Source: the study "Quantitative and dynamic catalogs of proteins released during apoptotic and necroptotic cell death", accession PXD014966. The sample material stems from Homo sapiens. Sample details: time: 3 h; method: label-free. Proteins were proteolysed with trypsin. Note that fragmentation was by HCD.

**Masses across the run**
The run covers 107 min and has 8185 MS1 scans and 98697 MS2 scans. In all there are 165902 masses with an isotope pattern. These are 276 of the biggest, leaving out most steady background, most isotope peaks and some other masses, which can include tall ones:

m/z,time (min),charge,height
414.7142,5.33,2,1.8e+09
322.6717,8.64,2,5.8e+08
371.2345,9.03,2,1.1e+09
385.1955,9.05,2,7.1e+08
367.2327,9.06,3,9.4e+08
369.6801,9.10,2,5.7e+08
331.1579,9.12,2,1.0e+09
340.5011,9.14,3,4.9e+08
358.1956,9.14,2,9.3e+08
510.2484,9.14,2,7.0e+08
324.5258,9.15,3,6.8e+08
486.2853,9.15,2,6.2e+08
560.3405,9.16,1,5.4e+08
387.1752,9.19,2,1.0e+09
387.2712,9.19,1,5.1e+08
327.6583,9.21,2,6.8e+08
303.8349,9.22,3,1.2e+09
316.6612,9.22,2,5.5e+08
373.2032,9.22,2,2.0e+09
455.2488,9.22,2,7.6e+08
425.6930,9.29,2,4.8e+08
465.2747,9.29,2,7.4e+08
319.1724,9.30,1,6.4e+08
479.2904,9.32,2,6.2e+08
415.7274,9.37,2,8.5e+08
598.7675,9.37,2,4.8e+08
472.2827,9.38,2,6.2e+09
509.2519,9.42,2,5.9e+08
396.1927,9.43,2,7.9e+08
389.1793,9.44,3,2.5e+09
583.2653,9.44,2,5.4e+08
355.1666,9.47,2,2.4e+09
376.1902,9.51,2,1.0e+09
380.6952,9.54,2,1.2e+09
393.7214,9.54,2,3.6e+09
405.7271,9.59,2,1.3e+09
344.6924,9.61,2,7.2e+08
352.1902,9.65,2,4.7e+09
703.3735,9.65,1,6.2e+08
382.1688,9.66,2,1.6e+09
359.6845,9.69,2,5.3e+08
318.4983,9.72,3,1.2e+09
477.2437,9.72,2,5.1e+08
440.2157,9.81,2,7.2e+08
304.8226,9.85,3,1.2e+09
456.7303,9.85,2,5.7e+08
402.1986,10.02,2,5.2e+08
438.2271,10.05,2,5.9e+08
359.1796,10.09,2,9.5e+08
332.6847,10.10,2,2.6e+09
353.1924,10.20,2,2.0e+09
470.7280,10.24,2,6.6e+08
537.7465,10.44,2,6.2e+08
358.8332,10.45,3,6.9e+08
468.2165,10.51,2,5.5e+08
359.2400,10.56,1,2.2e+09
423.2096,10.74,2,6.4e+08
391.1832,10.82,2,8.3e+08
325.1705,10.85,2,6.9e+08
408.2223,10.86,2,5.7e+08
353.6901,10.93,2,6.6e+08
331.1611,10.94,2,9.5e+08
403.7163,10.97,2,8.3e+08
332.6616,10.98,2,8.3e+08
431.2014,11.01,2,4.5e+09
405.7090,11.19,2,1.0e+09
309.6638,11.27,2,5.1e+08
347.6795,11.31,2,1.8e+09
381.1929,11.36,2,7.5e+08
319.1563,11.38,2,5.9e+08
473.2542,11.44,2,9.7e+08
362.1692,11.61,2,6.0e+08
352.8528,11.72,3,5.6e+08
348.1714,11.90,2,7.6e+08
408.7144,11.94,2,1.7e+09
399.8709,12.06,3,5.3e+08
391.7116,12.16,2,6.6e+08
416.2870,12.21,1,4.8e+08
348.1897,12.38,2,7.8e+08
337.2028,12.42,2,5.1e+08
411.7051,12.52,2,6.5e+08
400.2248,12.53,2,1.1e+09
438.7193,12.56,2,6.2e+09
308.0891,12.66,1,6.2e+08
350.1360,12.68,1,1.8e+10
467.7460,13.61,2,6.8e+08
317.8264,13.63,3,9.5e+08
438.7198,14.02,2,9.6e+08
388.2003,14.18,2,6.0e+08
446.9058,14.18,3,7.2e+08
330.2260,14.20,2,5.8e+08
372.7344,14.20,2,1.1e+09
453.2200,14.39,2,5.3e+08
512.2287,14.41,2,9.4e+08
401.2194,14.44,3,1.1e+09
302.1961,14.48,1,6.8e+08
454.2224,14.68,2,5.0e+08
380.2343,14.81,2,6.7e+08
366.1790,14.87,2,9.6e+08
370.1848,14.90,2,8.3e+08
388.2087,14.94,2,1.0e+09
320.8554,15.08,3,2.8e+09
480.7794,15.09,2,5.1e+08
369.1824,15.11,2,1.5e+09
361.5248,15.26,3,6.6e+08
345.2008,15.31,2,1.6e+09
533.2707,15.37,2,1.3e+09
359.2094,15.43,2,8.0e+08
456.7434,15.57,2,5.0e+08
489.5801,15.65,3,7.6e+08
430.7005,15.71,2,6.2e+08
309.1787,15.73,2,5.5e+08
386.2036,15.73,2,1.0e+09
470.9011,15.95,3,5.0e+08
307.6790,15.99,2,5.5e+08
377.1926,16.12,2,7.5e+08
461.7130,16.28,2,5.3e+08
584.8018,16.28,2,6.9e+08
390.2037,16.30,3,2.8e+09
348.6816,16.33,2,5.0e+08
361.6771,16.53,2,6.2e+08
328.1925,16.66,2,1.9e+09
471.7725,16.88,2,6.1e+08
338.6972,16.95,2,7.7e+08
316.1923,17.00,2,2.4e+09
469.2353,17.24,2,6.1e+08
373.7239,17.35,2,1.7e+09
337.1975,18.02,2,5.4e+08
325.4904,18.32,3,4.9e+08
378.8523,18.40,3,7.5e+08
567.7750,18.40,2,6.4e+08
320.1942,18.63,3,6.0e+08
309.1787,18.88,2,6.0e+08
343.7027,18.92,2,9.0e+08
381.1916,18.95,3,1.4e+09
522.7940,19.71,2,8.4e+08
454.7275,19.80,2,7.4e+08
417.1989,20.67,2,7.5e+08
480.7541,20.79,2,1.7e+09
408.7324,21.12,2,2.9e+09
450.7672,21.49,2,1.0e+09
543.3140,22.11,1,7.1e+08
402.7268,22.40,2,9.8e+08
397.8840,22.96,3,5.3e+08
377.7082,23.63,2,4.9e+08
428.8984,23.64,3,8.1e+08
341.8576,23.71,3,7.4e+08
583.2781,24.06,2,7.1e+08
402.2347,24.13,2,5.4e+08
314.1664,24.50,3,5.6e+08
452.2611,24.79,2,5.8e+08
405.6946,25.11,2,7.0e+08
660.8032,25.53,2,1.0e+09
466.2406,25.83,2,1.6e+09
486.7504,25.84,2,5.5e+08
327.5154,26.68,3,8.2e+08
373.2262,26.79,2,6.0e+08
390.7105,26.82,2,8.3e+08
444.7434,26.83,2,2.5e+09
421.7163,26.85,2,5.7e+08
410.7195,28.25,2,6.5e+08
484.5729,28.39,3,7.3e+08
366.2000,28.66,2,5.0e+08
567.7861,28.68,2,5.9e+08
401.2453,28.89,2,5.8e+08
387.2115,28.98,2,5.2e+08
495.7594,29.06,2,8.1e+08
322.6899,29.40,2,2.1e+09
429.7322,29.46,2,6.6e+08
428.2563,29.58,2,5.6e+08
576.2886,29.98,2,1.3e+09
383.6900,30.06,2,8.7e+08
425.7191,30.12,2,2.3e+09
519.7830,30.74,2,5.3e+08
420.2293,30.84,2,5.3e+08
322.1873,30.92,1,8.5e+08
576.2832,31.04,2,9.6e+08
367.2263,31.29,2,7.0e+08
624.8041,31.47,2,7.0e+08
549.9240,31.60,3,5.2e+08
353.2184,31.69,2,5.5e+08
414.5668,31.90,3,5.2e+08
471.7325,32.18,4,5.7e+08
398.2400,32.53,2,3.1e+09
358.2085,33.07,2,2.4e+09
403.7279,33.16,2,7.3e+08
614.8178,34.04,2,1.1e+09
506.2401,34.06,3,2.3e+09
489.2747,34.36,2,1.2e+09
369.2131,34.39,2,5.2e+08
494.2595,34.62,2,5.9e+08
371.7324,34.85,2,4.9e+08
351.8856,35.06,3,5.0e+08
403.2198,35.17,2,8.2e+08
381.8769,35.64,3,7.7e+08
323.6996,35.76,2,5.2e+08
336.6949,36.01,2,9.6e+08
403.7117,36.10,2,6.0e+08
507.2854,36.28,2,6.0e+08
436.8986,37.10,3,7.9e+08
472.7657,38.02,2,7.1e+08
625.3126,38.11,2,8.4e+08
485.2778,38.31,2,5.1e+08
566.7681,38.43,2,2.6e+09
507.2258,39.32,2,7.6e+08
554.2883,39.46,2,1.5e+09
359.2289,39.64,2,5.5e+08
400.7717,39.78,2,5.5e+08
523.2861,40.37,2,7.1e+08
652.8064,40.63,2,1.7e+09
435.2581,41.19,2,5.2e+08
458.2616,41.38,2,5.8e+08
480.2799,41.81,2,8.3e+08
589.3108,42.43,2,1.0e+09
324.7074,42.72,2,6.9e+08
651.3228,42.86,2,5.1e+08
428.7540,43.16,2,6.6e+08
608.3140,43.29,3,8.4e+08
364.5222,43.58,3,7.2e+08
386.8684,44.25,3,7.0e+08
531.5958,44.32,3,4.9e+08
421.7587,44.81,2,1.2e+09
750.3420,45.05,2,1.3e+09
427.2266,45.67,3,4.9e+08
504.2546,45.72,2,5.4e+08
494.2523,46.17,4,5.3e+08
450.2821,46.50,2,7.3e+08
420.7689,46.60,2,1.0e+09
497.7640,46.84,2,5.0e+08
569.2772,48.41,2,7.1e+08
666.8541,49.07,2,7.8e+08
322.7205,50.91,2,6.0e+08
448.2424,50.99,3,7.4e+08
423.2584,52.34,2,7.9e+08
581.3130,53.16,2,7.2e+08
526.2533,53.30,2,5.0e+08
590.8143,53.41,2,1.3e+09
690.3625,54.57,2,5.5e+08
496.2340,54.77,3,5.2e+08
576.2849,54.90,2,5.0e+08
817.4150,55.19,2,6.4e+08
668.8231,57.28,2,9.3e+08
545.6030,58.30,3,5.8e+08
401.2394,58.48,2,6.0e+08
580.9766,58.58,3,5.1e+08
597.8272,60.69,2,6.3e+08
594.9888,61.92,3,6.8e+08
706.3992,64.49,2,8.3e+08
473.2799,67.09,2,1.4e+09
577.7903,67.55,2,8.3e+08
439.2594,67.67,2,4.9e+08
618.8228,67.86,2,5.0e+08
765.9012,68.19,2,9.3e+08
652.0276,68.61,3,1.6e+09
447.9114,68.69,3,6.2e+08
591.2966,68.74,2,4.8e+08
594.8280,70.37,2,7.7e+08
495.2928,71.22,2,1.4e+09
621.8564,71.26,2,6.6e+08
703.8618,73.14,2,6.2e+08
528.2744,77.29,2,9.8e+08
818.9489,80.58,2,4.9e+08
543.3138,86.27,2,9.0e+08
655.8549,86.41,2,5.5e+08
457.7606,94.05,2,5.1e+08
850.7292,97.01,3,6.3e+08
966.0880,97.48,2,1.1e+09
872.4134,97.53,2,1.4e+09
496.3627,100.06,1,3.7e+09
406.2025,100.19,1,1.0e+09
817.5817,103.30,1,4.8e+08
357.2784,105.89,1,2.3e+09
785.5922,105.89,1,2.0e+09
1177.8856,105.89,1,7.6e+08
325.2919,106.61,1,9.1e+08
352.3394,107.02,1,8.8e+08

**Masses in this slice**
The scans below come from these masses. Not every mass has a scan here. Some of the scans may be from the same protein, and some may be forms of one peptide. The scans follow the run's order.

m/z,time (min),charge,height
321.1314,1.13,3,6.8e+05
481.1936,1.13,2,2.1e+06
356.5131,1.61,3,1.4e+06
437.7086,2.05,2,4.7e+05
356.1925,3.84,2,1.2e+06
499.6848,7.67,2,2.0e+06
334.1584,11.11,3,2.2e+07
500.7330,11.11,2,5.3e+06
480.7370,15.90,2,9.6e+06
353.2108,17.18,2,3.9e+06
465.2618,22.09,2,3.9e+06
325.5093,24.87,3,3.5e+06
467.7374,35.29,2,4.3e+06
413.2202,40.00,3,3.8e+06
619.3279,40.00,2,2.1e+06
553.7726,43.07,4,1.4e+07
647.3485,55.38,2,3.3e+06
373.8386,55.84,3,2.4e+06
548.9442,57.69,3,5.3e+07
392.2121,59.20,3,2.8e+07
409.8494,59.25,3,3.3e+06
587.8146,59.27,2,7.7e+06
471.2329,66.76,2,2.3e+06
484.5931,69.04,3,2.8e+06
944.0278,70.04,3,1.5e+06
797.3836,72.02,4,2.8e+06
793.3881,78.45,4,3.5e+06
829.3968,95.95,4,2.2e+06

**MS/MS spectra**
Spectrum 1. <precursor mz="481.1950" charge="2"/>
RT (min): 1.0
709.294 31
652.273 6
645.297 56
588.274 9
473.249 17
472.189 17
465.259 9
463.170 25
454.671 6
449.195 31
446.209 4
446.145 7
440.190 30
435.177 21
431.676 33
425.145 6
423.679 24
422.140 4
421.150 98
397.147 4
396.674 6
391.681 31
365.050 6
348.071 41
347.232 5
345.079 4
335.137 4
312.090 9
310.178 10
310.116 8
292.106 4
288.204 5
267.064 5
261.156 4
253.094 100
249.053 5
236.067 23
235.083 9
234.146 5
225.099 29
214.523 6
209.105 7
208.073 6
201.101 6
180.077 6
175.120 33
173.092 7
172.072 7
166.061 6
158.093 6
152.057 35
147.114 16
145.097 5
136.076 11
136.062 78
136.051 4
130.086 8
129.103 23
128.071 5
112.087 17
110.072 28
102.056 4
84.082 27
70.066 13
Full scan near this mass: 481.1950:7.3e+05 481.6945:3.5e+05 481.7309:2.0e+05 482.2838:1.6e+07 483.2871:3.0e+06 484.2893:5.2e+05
Identified fragments:
175.120,y1 +R
652.273,y5
709.294,y6 +G
423.679,y7 2+ +H
253.094,b2 +DH
310.116,b3 +G
425.145,b4 +D
158.093,y1-NH3
473.249,y4-CH4SO
588.274,y5-CH4SO
645.297,y6-CH4SO
391.681,y7-CH4SO 2+
235.083,b2-H2O
292.106,b3-H2O
225.099,a2
397.147,a4
449.195,parent-CH4SO 2+
472.189,parent-H2O 2+
110.072,imm H
112.087,imm R-NH3
Candidate: DHGDM[Oxidation]TNR
Match confidence: 99%

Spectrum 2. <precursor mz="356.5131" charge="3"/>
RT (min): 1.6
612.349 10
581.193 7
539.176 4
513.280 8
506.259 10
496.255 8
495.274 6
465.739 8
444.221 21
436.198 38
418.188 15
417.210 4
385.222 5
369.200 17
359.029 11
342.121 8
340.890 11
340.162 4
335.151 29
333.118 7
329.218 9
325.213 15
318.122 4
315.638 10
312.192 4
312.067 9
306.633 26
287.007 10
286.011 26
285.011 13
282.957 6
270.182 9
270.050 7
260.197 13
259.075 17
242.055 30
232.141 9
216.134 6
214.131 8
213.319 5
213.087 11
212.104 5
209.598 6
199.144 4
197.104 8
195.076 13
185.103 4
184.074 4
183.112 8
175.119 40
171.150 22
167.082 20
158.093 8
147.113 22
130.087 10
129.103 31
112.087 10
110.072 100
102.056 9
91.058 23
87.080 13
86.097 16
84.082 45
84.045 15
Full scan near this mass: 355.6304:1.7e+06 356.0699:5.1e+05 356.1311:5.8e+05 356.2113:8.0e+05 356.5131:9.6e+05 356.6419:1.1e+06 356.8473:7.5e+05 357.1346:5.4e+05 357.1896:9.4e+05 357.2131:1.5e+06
Identified fragments:
175.119,y1 +R
232.141,y2 +G
369.200,y3 +H
185.103,y3 2+
506.259,y4 +H
417.210,y7 2+ +NNV
465.739,y8 2+ +P
158.093,y1-NH3
214.131,y2-H2O
110.072,imm H
112.087,imm R-NH3
Candidate: HPNNVHHGR
Match confidence: 99%

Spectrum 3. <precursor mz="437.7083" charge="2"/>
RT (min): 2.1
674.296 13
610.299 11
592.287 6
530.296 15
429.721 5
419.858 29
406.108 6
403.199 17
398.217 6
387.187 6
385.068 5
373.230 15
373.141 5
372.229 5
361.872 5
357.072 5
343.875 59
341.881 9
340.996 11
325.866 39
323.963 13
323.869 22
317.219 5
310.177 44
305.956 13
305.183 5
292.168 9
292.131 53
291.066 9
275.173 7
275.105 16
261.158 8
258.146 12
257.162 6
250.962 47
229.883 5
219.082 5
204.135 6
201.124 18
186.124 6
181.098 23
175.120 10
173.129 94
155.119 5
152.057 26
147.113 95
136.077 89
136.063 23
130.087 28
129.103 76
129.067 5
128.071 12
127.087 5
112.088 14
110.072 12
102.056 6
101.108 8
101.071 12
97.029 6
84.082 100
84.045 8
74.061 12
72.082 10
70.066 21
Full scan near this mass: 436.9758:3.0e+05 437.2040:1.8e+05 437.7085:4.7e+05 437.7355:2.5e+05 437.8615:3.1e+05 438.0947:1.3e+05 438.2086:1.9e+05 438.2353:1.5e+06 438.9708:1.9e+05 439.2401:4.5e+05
Identified fragments:
147.113,y1 +K
261.158,y2 +N
398.217,y3 +H
674.296,y5 +EM[Oxidation]
387.187,y6 2+ +V
201.124,b2 +TV
129.103,y1-H2O
130.087,y1-NH3
610.299,y5-CH4SO
74.061,a1
173.129,a2
72.082,imm V
84.045,imm E-H2O
84.082,imm K-NH3
101.108,imm K
102.056,imm E
110.072,imm H
Candidate: TVEM[Oxidation]HNK
Match confidence: 98%

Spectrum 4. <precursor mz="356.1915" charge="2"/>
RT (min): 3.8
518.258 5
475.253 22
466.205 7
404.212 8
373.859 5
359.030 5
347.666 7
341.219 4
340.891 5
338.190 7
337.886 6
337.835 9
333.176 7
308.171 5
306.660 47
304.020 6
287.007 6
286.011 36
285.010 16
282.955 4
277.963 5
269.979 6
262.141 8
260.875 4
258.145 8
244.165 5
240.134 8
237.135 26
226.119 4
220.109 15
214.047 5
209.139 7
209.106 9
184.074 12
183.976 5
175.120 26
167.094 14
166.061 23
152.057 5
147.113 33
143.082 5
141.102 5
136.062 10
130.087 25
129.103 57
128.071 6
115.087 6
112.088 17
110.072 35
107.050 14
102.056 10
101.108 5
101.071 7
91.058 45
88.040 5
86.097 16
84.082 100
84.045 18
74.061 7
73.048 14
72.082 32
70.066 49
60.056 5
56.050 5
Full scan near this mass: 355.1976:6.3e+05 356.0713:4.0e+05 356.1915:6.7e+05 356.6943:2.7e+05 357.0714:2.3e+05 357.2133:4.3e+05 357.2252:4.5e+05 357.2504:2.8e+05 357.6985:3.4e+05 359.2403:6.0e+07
Identified fragments:
147.113,y1 +K
262.141,y2 +D
333.176,y3 +A
404.212,y4 +A
475.253,y5 +A
306.660,y6 2+ +H
237.135,b2 +VH
308.171,b3 +A
129.103,y1-H2O
130.087,y1-NH3
209.139,a2
72.082,imm V
84.082,imm K-NH3
88.040,imm D
101.108,imm K
110.072,imm H
Candidate: VHAAADK
Match confidence: 99%

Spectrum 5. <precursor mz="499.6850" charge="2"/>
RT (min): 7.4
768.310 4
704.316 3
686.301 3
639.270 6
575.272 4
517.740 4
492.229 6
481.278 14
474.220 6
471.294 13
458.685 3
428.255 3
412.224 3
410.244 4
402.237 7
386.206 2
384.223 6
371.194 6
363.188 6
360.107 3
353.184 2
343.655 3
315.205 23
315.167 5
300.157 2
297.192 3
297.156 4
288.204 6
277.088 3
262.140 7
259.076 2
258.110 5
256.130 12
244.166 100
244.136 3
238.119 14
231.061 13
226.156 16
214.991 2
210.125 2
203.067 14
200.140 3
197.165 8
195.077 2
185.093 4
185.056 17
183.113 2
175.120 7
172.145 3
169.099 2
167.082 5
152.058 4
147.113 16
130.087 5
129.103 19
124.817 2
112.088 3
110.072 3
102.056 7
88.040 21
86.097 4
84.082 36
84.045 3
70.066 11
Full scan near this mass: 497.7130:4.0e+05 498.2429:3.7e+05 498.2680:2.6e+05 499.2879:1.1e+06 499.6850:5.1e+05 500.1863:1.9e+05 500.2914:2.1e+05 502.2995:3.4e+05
Identified fragments:
147.113,y1 +K
262.140,y2 +D
363.188,y3 +T
492.229,y4 +E
639.270,y5 +M[Oxidation]
768.310,y6 +E
231.061,b2 +DD
360.107,b3 +E
129.103,y1-H2O
130.087,y1-NH3
474.220,y4-H2O
575.272,y5-CH4SO
704.316,y6-CH4SO
88.040,a1
203.067,a2
84.045,imm E-H2O
84.082,imm K-NH3
102.056,imm E
Candidate: DDEM[Oxidation]ETDK
Match confidence: 99%

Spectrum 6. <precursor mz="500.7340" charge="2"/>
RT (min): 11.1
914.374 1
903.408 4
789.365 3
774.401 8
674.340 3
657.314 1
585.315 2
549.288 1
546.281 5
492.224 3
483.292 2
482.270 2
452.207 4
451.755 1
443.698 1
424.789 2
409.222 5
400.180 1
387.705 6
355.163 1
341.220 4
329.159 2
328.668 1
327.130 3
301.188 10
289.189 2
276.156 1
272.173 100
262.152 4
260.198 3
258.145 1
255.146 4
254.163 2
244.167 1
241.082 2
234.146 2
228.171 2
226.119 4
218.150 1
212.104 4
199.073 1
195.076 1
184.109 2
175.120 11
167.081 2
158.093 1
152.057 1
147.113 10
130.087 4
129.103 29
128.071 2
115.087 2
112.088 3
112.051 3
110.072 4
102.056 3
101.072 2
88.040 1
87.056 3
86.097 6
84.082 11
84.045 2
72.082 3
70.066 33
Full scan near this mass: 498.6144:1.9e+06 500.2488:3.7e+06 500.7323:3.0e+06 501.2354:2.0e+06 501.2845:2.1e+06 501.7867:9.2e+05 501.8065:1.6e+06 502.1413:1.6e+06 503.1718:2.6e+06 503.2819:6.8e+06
Identified fragments:
175.120,y1 +R
262.152,y2 +S
409.222,y3 +F
546.281,y4 +H
674.340,y5 +Q
789.365,y6 +D
903.408,y7 +N
452.207,y7 2+
212.104,b2 +PN
327.130,b3 +D
158.093,y1-NH3
657.314,y5-NH3
328.668,y5-H2O 2+
329.159,y5-NH3 2+
443.698,y7-NH3 2+
195.076,b2-NH3
184.109,a2
492.224,parent-NH3 2+
70.066,imm P
84.045,imm Q-NH3
87.056,imm N
88.040,imm D
101.072,imm Q
110.072,imm H
112.088,imm R-NH3
Candidate: PNDQHFSR
Match confidence: 99%

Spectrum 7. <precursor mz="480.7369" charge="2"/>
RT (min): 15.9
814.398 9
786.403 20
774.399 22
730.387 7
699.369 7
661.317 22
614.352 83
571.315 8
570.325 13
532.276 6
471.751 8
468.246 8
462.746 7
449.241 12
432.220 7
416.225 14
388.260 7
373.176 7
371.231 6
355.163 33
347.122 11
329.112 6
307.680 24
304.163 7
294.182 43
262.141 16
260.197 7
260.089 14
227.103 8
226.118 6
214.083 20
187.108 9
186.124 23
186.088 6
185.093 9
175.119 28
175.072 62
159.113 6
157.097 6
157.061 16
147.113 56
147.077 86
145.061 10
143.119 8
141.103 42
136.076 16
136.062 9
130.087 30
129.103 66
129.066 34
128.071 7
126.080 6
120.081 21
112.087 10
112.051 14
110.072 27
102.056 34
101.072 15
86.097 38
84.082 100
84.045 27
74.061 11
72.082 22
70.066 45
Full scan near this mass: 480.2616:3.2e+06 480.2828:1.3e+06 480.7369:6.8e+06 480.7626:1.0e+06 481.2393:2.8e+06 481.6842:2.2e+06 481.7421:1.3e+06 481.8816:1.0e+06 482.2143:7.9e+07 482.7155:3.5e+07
Identified fragments:
147.113,y1 +K
260.197,y2 +I
388.260,y3 +Q
614.352,y5 +PE
307.680,y5 2+
786.403,y7 +GD
175.072,b2 +SS
347.122,b4 +GD
129.103,y1-H2O
130.087,y1-NH3
371.231,y3-NH3
157.061,b2-H2O
214.083,b3-H2O
329.112,b4-H2O
147.077,a2
260.089,internal SGD
355.163,internal PEQ
468.246,internal PEQI
70.066,imm P
84.045,imm E-H2O
84.082,imm K-NH3
86.097,imm L/I
101.072,imm Q
102.056,imm E
Candidate: SSGDPEQIK
Match confidence: 99%

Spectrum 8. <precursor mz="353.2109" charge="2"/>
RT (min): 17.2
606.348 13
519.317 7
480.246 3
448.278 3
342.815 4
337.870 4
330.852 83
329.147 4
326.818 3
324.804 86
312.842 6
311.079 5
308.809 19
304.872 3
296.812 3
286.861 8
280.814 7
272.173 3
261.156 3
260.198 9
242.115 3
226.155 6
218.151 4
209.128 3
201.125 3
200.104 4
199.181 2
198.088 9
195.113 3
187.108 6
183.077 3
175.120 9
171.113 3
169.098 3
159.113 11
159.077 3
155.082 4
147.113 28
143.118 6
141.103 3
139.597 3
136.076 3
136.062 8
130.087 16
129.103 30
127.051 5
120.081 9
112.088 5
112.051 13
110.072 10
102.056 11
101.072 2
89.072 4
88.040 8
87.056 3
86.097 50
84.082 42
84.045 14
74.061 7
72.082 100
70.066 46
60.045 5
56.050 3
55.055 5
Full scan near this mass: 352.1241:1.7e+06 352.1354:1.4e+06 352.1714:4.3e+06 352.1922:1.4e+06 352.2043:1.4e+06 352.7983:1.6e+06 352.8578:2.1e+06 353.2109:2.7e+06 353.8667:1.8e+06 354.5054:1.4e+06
Identified fragments:
147.113,y1 +K
260.198,y2 +L
448.278,y4 +ST
519.317,y5 +A
606.348,y6 +S
187.108,b2 +VS
129.103,y1-H2O
130.087,y1-NH3
169.098,b2-H2O
159.113,a2
60.045,imm S
72.082,imm V
74.061,imm T
84.082,imm K-NH3
86.097,imm L/I
Candidate: VSASTLK
Match confidence: 95%

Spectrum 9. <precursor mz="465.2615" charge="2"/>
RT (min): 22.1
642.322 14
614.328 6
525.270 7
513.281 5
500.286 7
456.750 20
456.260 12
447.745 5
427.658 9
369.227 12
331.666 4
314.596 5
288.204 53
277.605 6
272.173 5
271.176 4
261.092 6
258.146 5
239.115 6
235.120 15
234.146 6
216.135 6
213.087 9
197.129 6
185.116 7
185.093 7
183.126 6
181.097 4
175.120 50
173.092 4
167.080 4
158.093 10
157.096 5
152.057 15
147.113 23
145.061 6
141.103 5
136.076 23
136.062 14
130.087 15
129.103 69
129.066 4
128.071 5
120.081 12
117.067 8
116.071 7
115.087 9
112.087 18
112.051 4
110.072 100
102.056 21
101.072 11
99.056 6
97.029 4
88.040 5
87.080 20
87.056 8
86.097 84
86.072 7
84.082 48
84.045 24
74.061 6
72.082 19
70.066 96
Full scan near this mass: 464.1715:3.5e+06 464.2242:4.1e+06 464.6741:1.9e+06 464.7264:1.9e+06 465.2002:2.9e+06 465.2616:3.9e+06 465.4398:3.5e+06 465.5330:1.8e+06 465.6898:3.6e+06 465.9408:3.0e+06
Identified fragments:
175.120,y1 +R
288.204,y2 +L
513.281,b4
642.322,b5 +E
158.093,y1-NH3
271.176,y2-NH3
614.328,a5
456.260,parent-H2O 2+
456.750,parent-NH3 2+
84.045,imm E-H2O
86.097,imm L/I
88.040,imm D
101.072,imm Q
102.056,imm E
112.087,imm R-NH3
Candidate: RDLQELR
Match confidence: 90%

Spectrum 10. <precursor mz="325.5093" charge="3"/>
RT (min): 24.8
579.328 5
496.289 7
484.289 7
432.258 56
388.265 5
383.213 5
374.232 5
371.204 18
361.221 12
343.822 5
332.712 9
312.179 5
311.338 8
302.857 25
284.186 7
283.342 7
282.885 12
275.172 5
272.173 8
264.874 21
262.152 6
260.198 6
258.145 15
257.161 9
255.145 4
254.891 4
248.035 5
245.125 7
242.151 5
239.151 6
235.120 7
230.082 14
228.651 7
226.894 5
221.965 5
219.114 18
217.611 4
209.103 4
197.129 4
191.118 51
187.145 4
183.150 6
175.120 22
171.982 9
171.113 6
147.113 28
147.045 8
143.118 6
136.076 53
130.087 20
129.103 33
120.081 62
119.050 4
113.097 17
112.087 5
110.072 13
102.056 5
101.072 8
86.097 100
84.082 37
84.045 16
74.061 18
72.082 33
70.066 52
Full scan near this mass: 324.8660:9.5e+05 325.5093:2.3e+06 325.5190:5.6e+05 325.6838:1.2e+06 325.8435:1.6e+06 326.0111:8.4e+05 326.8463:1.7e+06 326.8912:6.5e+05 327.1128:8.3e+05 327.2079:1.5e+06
Identified fragments:
147.113,y1 +K
74.061,y1 2+
260.198,y2 +L
284.186,y5 2+ +HAV
332.712,y6 2+ +P
129.103,y1-H2O
130.087,y1-NH3
70.066,imm P
72.082,imm V
84.082,imm K-NH3
86.097,imm L/I
110.072,imm H
136.076,imm Y
Candidate: YM[Oxidation]PHAVLK
Match confidence: 95%

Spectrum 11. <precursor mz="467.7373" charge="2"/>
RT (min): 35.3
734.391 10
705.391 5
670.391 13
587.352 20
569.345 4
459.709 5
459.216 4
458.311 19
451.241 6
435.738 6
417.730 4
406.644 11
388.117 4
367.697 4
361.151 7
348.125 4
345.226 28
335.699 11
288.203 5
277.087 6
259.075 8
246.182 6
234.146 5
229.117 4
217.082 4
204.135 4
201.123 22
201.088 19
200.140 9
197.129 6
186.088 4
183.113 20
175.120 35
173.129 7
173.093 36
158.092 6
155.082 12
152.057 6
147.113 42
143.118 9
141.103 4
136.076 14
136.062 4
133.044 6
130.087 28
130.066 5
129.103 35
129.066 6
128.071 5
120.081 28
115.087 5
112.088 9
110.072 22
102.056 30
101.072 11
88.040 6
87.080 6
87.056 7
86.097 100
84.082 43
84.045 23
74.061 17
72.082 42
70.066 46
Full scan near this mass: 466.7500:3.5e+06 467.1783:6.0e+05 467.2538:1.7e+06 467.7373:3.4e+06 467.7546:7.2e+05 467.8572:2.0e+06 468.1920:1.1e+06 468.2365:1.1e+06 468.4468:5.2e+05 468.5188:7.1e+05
Identified fragments:
175.120,y1 +R
288.203,y2 +L
345.226,y3 +G
458.311,y4 +L
587.352,y5 +E
734.391,y6 +M[Oxidation]
367.697,y6 2+
201.088,b2 +AE
348.125,b3 +M[Oxidation]
158.092,y1-NH3
569.345,y5-H2O
670.391,y6-CH4SO
335.699,y6-CH4SO 2+
173.093,a2
435.738,parent-CH4SO 2+
84.045,imm E-H2O
86.097,imm L/I
102.056,imm E
112.088,imm R-NH3
Candidate: AEM[Oxidation]ELGLR
Match confidence: 99%

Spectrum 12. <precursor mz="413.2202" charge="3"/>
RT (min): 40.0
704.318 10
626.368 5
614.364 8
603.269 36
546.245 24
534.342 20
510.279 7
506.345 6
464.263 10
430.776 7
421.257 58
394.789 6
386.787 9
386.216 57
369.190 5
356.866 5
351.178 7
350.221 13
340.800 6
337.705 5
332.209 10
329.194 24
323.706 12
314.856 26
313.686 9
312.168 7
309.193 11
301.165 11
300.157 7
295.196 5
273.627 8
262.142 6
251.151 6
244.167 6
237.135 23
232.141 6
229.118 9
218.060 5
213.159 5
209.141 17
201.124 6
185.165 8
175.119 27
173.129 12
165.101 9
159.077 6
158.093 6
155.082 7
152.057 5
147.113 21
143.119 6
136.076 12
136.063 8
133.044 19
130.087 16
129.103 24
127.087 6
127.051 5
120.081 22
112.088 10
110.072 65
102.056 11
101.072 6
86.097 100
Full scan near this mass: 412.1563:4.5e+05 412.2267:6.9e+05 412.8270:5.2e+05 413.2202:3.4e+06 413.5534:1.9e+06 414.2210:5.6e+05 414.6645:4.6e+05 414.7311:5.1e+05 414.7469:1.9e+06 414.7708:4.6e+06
Identified fragments:
175.119,y1 +R
232.141,y2 +G
329.194,y3 +P
165.101,y3 2+
386.216,y4 +G
546.245,y5 +C[Carbamidomethyl]
273.627,y5 2+
603.269,y6 +G
704.318,y7 +T
237.135,b2 +HV
350.221,b3 +L
421.257,b4 +A
534.342,b5 +L
158.093,y1-NH3
312.168,y3-NH3
369.190,y4-NH3
332.209,b3-H2O
309.193,b6-H2O 2+
337.705,b7-H2O 2+
209.141,a2
506.345,a5
127.087,internal GP-CO
155.082,internal GP
159.077,internal TG
185.165,internal VL-CO
213.159,internal VL
218.060,internal GC[Carbamidomethyl]
86.097,imm L/I
110.072,imm H
112.088,imm R-NH3
133.044,imm C(cam)
Candidate: HVLALTGC[Carbamidomethyl]GPGR
Match confidence: 99%

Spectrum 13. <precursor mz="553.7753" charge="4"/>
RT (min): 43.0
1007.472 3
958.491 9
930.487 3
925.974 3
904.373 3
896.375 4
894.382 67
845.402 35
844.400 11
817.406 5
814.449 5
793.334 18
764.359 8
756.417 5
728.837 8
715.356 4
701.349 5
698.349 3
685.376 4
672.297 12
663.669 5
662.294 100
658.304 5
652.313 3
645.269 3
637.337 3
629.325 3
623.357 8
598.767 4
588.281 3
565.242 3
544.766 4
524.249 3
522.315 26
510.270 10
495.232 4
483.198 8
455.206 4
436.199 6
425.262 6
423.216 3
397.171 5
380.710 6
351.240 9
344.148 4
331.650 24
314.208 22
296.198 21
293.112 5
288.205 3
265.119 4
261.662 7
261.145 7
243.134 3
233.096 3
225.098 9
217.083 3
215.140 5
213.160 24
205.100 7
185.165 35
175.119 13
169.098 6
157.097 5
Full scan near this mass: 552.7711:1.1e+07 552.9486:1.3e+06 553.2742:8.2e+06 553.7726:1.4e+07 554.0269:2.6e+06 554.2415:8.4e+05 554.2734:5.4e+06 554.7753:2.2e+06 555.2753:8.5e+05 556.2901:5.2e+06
Identified fragments:
175.119,y1 +R
288.205,y2 +L
425.262,y3 +H
522.315,y4 +P
261.662,y4 2+
685.376,y5 +Y
756.417,y6 +A
925.974,y15 2+
225.098,b2 +SH
598.767,b10 2+
672.297,b11 2+ +F
728.837,b12 2+ +I
764.359,b13 2+ +A
344.148,b3-H2O
Candidate: SHHGEHERPEFIAYPHLR
Match confidence: 99%
Likely also present: VLTMPETC[Carbamidomethyl]R [z=2] - b2 213.160, b3 314.208, y3 436.199, y4 565.242, y5 662.294, y6 793.334, y7 894.382, y8 1007.472

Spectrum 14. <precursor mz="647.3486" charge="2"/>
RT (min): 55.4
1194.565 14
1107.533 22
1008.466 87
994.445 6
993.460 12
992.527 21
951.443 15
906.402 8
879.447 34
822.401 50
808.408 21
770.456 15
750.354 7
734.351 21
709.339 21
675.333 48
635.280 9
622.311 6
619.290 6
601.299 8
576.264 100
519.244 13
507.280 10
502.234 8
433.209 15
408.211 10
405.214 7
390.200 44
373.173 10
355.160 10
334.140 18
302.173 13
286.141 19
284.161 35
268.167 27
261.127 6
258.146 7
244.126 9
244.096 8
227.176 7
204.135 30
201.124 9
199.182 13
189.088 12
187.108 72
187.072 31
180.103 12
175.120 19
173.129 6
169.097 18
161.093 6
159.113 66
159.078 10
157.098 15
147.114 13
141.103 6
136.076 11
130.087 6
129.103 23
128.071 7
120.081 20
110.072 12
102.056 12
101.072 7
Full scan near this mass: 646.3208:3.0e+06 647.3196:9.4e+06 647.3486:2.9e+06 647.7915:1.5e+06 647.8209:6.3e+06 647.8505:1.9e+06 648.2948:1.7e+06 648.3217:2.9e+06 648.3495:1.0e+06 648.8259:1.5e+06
Identified fragments:
147.114,y1 +K
408.211,y4 +SSS
507.280,y5 +V
622.311,y6 +D
709.339,y7 +S
808.408,y8 +V
879.447,y9 +A
992.527,y10 +L
189.088,b2 +TS
302.173,b3 +I
129.103,y1-H2O
130.087,y1-NH3
390.200,y4-H2O
284.161,b3-H2O
161.093,a2
258.146,internal AVS
373.173,internal AVSD
Candidate: TSILAVSDVSSSK
Match confidence: 99%

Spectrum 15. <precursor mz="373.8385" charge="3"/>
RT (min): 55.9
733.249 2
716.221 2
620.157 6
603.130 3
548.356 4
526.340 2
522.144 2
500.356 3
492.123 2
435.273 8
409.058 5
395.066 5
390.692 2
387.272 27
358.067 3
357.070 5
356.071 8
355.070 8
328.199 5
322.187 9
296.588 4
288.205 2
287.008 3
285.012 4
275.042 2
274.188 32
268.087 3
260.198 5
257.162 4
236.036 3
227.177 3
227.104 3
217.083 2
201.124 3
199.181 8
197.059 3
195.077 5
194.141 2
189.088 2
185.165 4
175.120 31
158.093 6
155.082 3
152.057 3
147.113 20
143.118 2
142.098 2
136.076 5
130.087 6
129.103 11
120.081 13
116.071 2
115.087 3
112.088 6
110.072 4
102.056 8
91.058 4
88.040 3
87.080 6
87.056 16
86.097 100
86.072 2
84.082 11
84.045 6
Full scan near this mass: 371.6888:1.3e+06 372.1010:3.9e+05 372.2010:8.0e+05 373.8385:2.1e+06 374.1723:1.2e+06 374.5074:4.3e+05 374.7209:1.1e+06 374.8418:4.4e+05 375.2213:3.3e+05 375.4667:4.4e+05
Identified fragments:
175.120,y1 +R
274.188,y2 +V
387.272,y3 +L
194.141,y3 2+
500.356,y4 +L
620.157,b5
158.093,y1-NH3
257.162,y2-NH3
195.077,b2-NH3
603.130,b5-NH3
87.056,a1
199.181,internal LL-CO
227.104,internal PE
227.177,internal LL
409.058,internal E[Cation:Fe]PE
522.144,internal E[Cation:Fe]PEL
84.045,imm E-H2O
86.097,imm L/I
102.056,imm E
112.088,imm R-NH3
Candidate: NPEPELLVR + an iron(III) ion in place of three protons (+52.911 Da) (site open)
Match confidence: 90%

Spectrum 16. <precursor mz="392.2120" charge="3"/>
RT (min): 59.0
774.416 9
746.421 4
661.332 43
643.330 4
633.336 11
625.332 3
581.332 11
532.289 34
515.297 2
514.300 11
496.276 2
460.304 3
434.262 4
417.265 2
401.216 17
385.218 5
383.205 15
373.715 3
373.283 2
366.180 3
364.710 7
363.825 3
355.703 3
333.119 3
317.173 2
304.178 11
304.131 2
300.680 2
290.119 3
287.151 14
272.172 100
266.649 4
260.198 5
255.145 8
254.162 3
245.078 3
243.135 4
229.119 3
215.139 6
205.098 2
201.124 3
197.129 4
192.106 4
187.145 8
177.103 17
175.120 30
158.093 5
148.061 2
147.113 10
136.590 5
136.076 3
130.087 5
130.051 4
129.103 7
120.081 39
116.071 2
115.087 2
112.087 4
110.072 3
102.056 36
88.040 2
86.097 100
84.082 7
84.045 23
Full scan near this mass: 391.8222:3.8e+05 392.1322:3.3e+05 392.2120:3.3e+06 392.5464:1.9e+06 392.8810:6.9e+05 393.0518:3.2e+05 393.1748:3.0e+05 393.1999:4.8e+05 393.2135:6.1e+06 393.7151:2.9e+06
Identified fragments:
175.120,y1 +R
272.172,y2 +P
136.590,y2 2+
401.216,y3 +E
514.300,y4 +L
304.178,b2 +FR
417.265,b3 +I
532.289,b4 +D
266.649,b4 2+
661.332,b5 +E
774.416,b6 +L
158.093,y1-NH3
254.162,y2-H2O
255.145,y2-NH3
383.205,y3-H2O
192.106,y3-H2O 2+
625.332,y5-H2O
287.151,b2-NH3
633.336,a5
746.421,a6
201.124,internal ID-CO
215.139,internal EL-CO
229.119,internal ID
243.135,internal EL
245.078,internal DE
385.218,internal RID
84.045,imm E-H2O
86.097,imm L/I
88.040,imm D
102.056,imm E
112.087,imm R-NH3
120.081,imm F
Candidate: FRIDELEPR
Match confidence: 99%

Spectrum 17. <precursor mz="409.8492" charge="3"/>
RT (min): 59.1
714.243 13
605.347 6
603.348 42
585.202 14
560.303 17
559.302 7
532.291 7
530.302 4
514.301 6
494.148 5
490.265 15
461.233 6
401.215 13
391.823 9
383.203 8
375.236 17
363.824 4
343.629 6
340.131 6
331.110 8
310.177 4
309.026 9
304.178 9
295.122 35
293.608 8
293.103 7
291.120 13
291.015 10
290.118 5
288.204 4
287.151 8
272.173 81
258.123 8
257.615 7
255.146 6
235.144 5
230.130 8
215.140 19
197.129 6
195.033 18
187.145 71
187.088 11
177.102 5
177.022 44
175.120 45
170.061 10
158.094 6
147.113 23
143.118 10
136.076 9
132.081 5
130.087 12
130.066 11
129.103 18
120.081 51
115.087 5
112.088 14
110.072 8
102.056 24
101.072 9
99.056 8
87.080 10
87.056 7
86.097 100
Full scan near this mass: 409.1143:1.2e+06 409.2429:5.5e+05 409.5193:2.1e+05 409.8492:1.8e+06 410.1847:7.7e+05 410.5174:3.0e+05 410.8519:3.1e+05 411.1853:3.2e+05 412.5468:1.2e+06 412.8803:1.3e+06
Relative to scan 16, this peptide measures about 52.91 Da heavier. Recurring here: scan 16's b2, y1, y2, y3 and y4. Moved by the same mass, divided by the ion's charge: that scan's b4 to 585.202, b4 2+ to 293.103, b5 to 714.243.
Identified fragments:
175.120,y1 +R
272.173,y2 +P
401.215,y3 +E
514.301,y4 +L
304.178,b2 +FR
585.202,b4 +ID[Cation:Fe]
293.103,b4 2+
714.243,b5 +E
158.094,y1-NH3
255.146,y2-NH3
383.203,y3-H2O
287.151,b2-NH3
86.097,imm L/I
102.056,imm E
112.088,imm R-NH3
120.081,imm F
Candidate: FRIDELEPR plus an iron(III) ion in place of three protons (+52.911 Da), site not determined
Match confidence: 90%

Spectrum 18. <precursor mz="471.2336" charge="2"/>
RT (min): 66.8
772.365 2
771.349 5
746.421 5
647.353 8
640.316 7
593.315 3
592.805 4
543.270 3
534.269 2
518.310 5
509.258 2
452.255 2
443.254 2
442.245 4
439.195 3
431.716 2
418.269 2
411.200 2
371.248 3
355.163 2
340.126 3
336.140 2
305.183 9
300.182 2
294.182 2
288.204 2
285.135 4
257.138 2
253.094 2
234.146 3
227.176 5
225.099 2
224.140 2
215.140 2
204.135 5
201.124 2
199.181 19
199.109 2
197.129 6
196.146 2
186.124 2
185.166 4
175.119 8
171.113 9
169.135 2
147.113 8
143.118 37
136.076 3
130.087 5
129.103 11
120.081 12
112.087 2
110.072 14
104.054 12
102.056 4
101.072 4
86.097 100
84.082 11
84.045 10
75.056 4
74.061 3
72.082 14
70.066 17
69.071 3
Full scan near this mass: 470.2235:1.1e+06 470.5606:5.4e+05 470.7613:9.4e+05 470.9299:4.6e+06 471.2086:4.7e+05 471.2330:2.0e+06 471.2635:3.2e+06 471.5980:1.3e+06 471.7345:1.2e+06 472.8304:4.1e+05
Identified fragments:
147.113,y1 +K
234.146,y2 +S
305.183,y3 +A
452.255,y4 +F
640.316,y6 +GM
771.349,y7 +M
171.113,b2 +GI
129.103,y1-H2O
130.087,y1-NH3
143.118,a2
336.140,internal GMF
84.082,imm K-NH3
86.097,imm L/I
104.054,imm M
120.081,imm F
Candidate: GIMGMFASK
Match confidence: 99%

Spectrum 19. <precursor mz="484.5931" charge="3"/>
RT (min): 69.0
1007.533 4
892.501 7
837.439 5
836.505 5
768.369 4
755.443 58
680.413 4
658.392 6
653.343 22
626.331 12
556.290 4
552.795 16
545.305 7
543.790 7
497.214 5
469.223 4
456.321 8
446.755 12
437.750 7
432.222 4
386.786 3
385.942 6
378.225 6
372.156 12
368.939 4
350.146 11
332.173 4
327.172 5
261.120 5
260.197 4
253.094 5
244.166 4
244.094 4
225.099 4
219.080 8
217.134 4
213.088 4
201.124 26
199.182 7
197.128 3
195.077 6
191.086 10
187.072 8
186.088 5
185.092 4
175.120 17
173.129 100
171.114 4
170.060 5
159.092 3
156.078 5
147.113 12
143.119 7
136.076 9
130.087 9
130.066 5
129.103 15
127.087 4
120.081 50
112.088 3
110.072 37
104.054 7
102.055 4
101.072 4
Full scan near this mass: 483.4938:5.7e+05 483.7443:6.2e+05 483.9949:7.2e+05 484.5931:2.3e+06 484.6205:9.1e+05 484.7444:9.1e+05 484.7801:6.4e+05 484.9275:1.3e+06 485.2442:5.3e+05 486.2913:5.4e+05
Identified fragments:
175.120,y1 +R
432.222,y3 +QE
545.305,y4 +L
658.392,y5 +L
755.443,y6 +P
378.225,y6 2+
892.501,y7 +H
446.755,y7 2+
1007.533,y8 +D
552.795,y9 2+ +P
626.331,y10 2+ +F
201.124,b2 +SL
437.750,y7-H2O 2+
543.790,y9-H2O 2+
173.129,a2
185.092,internal PD-CO
213.088,internal PD
225.099,internal DH-CO
253.094,internal DH
350.146,internal PDH
497.214,internal FPDH
101.072,imm Q
102.055,imm E
110.072,imm H
112.088,imm R-NH3
120.081,imm F
Candidate: SLFPDHPLLQER
Match confidence: 99%

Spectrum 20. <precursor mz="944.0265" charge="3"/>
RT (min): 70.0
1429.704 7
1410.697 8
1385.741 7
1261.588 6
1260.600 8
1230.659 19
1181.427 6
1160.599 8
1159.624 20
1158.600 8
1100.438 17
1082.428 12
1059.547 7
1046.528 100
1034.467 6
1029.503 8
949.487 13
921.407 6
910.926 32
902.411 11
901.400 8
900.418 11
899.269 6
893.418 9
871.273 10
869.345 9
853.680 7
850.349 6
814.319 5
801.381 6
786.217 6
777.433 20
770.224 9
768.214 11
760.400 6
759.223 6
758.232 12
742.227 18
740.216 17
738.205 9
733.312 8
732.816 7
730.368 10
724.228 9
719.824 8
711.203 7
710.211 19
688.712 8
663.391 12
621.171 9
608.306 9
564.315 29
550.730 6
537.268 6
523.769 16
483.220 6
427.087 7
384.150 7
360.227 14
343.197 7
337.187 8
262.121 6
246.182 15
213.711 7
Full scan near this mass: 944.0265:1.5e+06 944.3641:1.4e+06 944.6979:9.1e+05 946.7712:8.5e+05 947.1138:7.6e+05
Identified fragments: none
Candidate: unassigned

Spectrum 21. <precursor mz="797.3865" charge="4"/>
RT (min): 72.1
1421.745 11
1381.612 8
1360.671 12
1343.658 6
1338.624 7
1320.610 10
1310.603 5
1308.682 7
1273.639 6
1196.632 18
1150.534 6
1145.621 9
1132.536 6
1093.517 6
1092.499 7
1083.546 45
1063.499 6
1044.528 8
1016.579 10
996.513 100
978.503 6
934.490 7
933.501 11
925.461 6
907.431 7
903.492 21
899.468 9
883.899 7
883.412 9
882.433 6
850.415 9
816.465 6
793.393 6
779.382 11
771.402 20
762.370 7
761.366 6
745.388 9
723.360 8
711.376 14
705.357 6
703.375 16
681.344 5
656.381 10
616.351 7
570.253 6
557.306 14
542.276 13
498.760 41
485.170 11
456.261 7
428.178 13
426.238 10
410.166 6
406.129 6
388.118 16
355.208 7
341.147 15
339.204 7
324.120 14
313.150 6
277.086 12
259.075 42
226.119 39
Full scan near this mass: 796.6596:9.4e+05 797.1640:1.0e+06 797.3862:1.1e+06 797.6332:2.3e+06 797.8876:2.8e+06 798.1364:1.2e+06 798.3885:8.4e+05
Identified fragments:
355.208,y3 +HAK
456.261,y4 +T
557.306,y5 +T
656.381,y6 +V
771.402,y7 +D
899.468,y8 +Q
996.513,y9 +P
498.760,y9 2+
1083.546,y10 +S
542.276,y10 2+
1196.632,y11 +L
1421.745,y13 +PQ
711.376,y13 2+
277.086,b2 +EM[Oxidation]
406.129,b3 +E
1338.624,b11
882.433,y8-NH3
978.503,y9-H2O
259.075,b2-H2O
388.118,b3-H2O
485.170,b4-H2O
1320.610,b11-H2O
226.119,internal QP
313.150,internal SPQ
339.204,internal PQL
341.147,internal PNE
426.238,internal SPQL
428.178,internal PNES
Candidate: EM[Oxidation]EPLGWIHTQPNESPQLSPQDVTTHAK
Match confidence: 90%

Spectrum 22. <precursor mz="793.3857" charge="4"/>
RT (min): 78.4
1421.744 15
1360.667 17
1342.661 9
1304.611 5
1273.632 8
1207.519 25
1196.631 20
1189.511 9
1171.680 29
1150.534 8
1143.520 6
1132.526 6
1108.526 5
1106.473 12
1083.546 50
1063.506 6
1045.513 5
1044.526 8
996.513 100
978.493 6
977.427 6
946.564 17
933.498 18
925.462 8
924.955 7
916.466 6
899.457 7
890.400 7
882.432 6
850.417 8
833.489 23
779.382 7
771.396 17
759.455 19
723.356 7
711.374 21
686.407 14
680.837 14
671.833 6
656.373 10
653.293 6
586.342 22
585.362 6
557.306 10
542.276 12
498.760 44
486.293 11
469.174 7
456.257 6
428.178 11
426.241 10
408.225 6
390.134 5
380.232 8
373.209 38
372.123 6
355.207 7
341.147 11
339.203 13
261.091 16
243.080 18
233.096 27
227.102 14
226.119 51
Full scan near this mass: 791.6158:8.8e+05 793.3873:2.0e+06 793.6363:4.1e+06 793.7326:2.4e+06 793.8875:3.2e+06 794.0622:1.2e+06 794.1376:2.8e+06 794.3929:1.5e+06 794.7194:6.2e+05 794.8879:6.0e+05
Against scan 21, this peptide measures about 16.00 Da lighter. The peaks in common include scan 21's y8, y9, y9 2+, y10, y10 2+, y11, y13 and y13 2+. Shifted by that mass: that scan's b2 to 261.091, b3 to 390.134.
Identified fragments:
355.207,y3 +HAK
456.257,y4 +T
557.306,y5 +T
656.373,y6 +V
771.396,y7 +D
899.457,y8 +Q
996.513,y9 +P
498.760,y9 2+
1083.546,y10 +S
542.276,y10 2+
1196.631,y11 +L
1421.744,y13 +PQ
711.374,y13 2+
924.955,y17 2+
1342.661,y24 2+
261.091,b2 +EM
390.134,b3 +E
882.432,y8-NH3
978.493,y9-H2O
243.080,b2-H2O
372.123,b3-H2O
469.174,b4-H2O
1304.611,b11-H2O
653.293,b11-NH3 2+
233.096,a2
226.119,internal QP
227.102,internal EP
339.203,internal PQL
341.147,internal PNE
428.178,internal PNES
925.462,y17 2+ isotope
Candidate: EMEPLGWIHTQPNESPQLSPQDVTTHAK
Match confidence: 99%
Likely also present: KIEEAM[Oxidation]DGSETPQLFTVLPEK [z=3] - y3 373.209, y4 486.293, y5 585.362, y6 686.407, b8 890.400, y8 946.564, b9 977.427, b10 1106.473, y10 1171.680, b11 1207.519

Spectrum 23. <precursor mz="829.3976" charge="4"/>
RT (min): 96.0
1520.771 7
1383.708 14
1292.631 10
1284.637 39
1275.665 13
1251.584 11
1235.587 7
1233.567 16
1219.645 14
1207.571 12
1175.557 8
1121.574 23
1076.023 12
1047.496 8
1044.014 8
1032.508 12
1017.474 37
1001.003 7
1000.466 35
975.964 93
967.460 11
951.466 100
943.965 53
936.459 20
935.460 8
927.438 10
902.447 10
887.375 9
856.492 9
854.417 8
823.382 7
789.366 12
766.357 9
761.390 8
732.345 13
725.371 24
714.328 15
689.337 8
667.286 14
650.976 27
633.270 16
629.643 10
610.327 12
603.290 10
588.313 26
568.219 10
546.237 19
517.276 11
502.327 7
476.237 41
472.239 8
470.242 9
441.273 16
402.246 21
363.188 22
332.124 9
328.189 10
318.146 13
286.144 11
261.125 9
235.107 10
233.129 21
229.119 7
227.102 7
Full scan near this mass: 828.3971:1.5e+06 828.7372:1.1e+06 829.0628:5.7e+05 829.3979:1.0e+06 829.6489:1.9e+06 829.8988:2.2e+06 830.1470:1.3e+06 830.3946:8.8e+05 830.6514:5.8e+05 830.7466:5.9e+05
Identified fragments:
402.246,y3 +NLR
517.276,y4 +D
588.313,y5 +A
725.371,y6 +H
363.188,y6 2+
854.417,y7 +E
951.466,y8 +P
476.237,y8 2+
1121.574,y10 +GI
1284.637,y11 +Y
1383.708,y12 +V
1520.771,y13 +H
927.438,y16 2+ +GM[Oxidation]E
975.964,y17 2+ +P
650.976,y17 3+
1032.508,y18 2+ +L
1076.023,y19 2+ +S
967.460,y26 3+
261.125,b2 +PY
318.146,b3 +G
546.237,b5 +PM
633.270,b6 +S
732.345,b7 +V
789.366,b8 +G
902.447,b9 +L
1017.474,b10 +D
1251.584,b12 +FS
1047.496,b29 3+
286.144,y5-NH3 2+
943.965,y17-CH4SO 2+
714.328,b7-H2O
1233.567,b12-H2O
233.129,a2
227.102,internal PE
229.119,internal LD
235.107,internal FS
568.219,internal PGM[Oxidation]EH
667.286,internal PGM[Oxidation]EHV
Candidate: PYGPMSVGLDFSLPGM[Oxidation]EHVYGIPEHADNLR
Match confidence: 98%

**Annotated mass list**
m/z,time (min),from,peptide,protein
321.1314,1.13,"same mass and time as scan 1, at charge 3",DHGDM[Oxidation]TNR,PRPF8
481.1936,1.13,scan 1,DHGDM[Oxidation]TNR,PRPF8
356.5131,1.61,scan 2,HPNNVHHGR,ADGRA2
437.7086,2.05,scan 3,TVEM[Oxidation]HNK,HK1
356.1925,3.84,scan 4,VHAAADK,CCNT1
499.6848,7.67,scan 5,DDEM[Oxidation]ETDK,PSME2
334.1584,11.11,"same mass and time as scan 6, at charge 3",PNDQHFSR,IGF2R
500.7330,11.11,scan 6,PNDQHFSR,IGF2R
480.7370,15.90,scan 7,SSGDPEQIK,RIOK2
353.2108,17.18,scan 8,VSASTLK,ZNF638 (or a close relative)
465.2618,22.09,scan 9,RDLQELR,VPS18 (or a close relative)
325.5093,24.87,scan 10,YM[Oxidation]PHAVLK,PRPF8
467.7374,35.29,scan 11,AEM[Oxidation]ELGLR,HK1
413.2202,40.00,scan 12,HVLALTGC[Carbamidomethyl]GPGR,HGH1
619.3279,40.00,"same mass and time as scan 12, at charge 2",HVLALTGC[Carbamidomethyl]GPGR,HGH1
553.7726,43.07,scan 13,SHHGEHERPEFIAYPHLR,COX6A1
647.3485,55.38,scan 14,TSILAVSDVSSSK,ZNF638
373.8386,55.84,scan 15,"NPEPELLVR and an iron(III) ion in place of three protons (+52.911 Da), position not fixed by the fragments",GANAB
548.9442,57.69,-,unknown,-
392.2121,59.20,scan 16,FRIDELEPR,GANAB
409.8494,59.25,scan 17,"FRIDELEPR and an iron(III) ion in place of three protons (+52.911 Da), position not fixed by the fragments",GANAB
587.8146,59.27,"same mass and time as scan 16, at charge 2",FRIDELEPR,GANAB
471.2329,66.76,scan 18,GIMGMFASK,POLD3
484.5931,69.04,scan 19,SLFPDHPLLQER,PGLS
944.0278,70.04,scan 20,unknown,-
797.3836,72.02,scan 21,EM[Oxidation]EPLGWIHTQPNESPQLSPQDVTTHAK,PRPF8
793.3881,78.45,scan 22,EMEPLGWIHTQPNESPQLSPQDVTTHAK,PRPF8
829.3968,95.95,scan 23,PYGPMSVGLDFSLPGM[Oxidation]EHVYGIPEHADNLR,GANAB

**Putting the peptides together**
- Scans 1, 10, 21 and 22: 3 peptides of Pre-mRNA-processing-splicing factor 8 (PRPF8, Q6P2Q9). These scans cover residues 72-79, 94-101 and 2171-2198 of its 2335 residues.
- Scans 3 and 11: 2 peptides of Hexokinase-1 (HK1, P19367). These scans cover residues 493-500 and 552-558 of its 917 residues.
- Scans 8 and 14: 2 peptides of Zinc finger protein 638 (ZNF638, Q14966). These scans cover residues 769-775 and 1379-1391 of its 1978 residues. 1 of the peptides could also come from a close relative.
- Scans 15, 16, 17 and 23: 3 peptides of Neutral alpha-glucosidase AB (GANAB, Q14697). These scans cover residues 101-109, 238-267 and 654-662 of its 944 residues.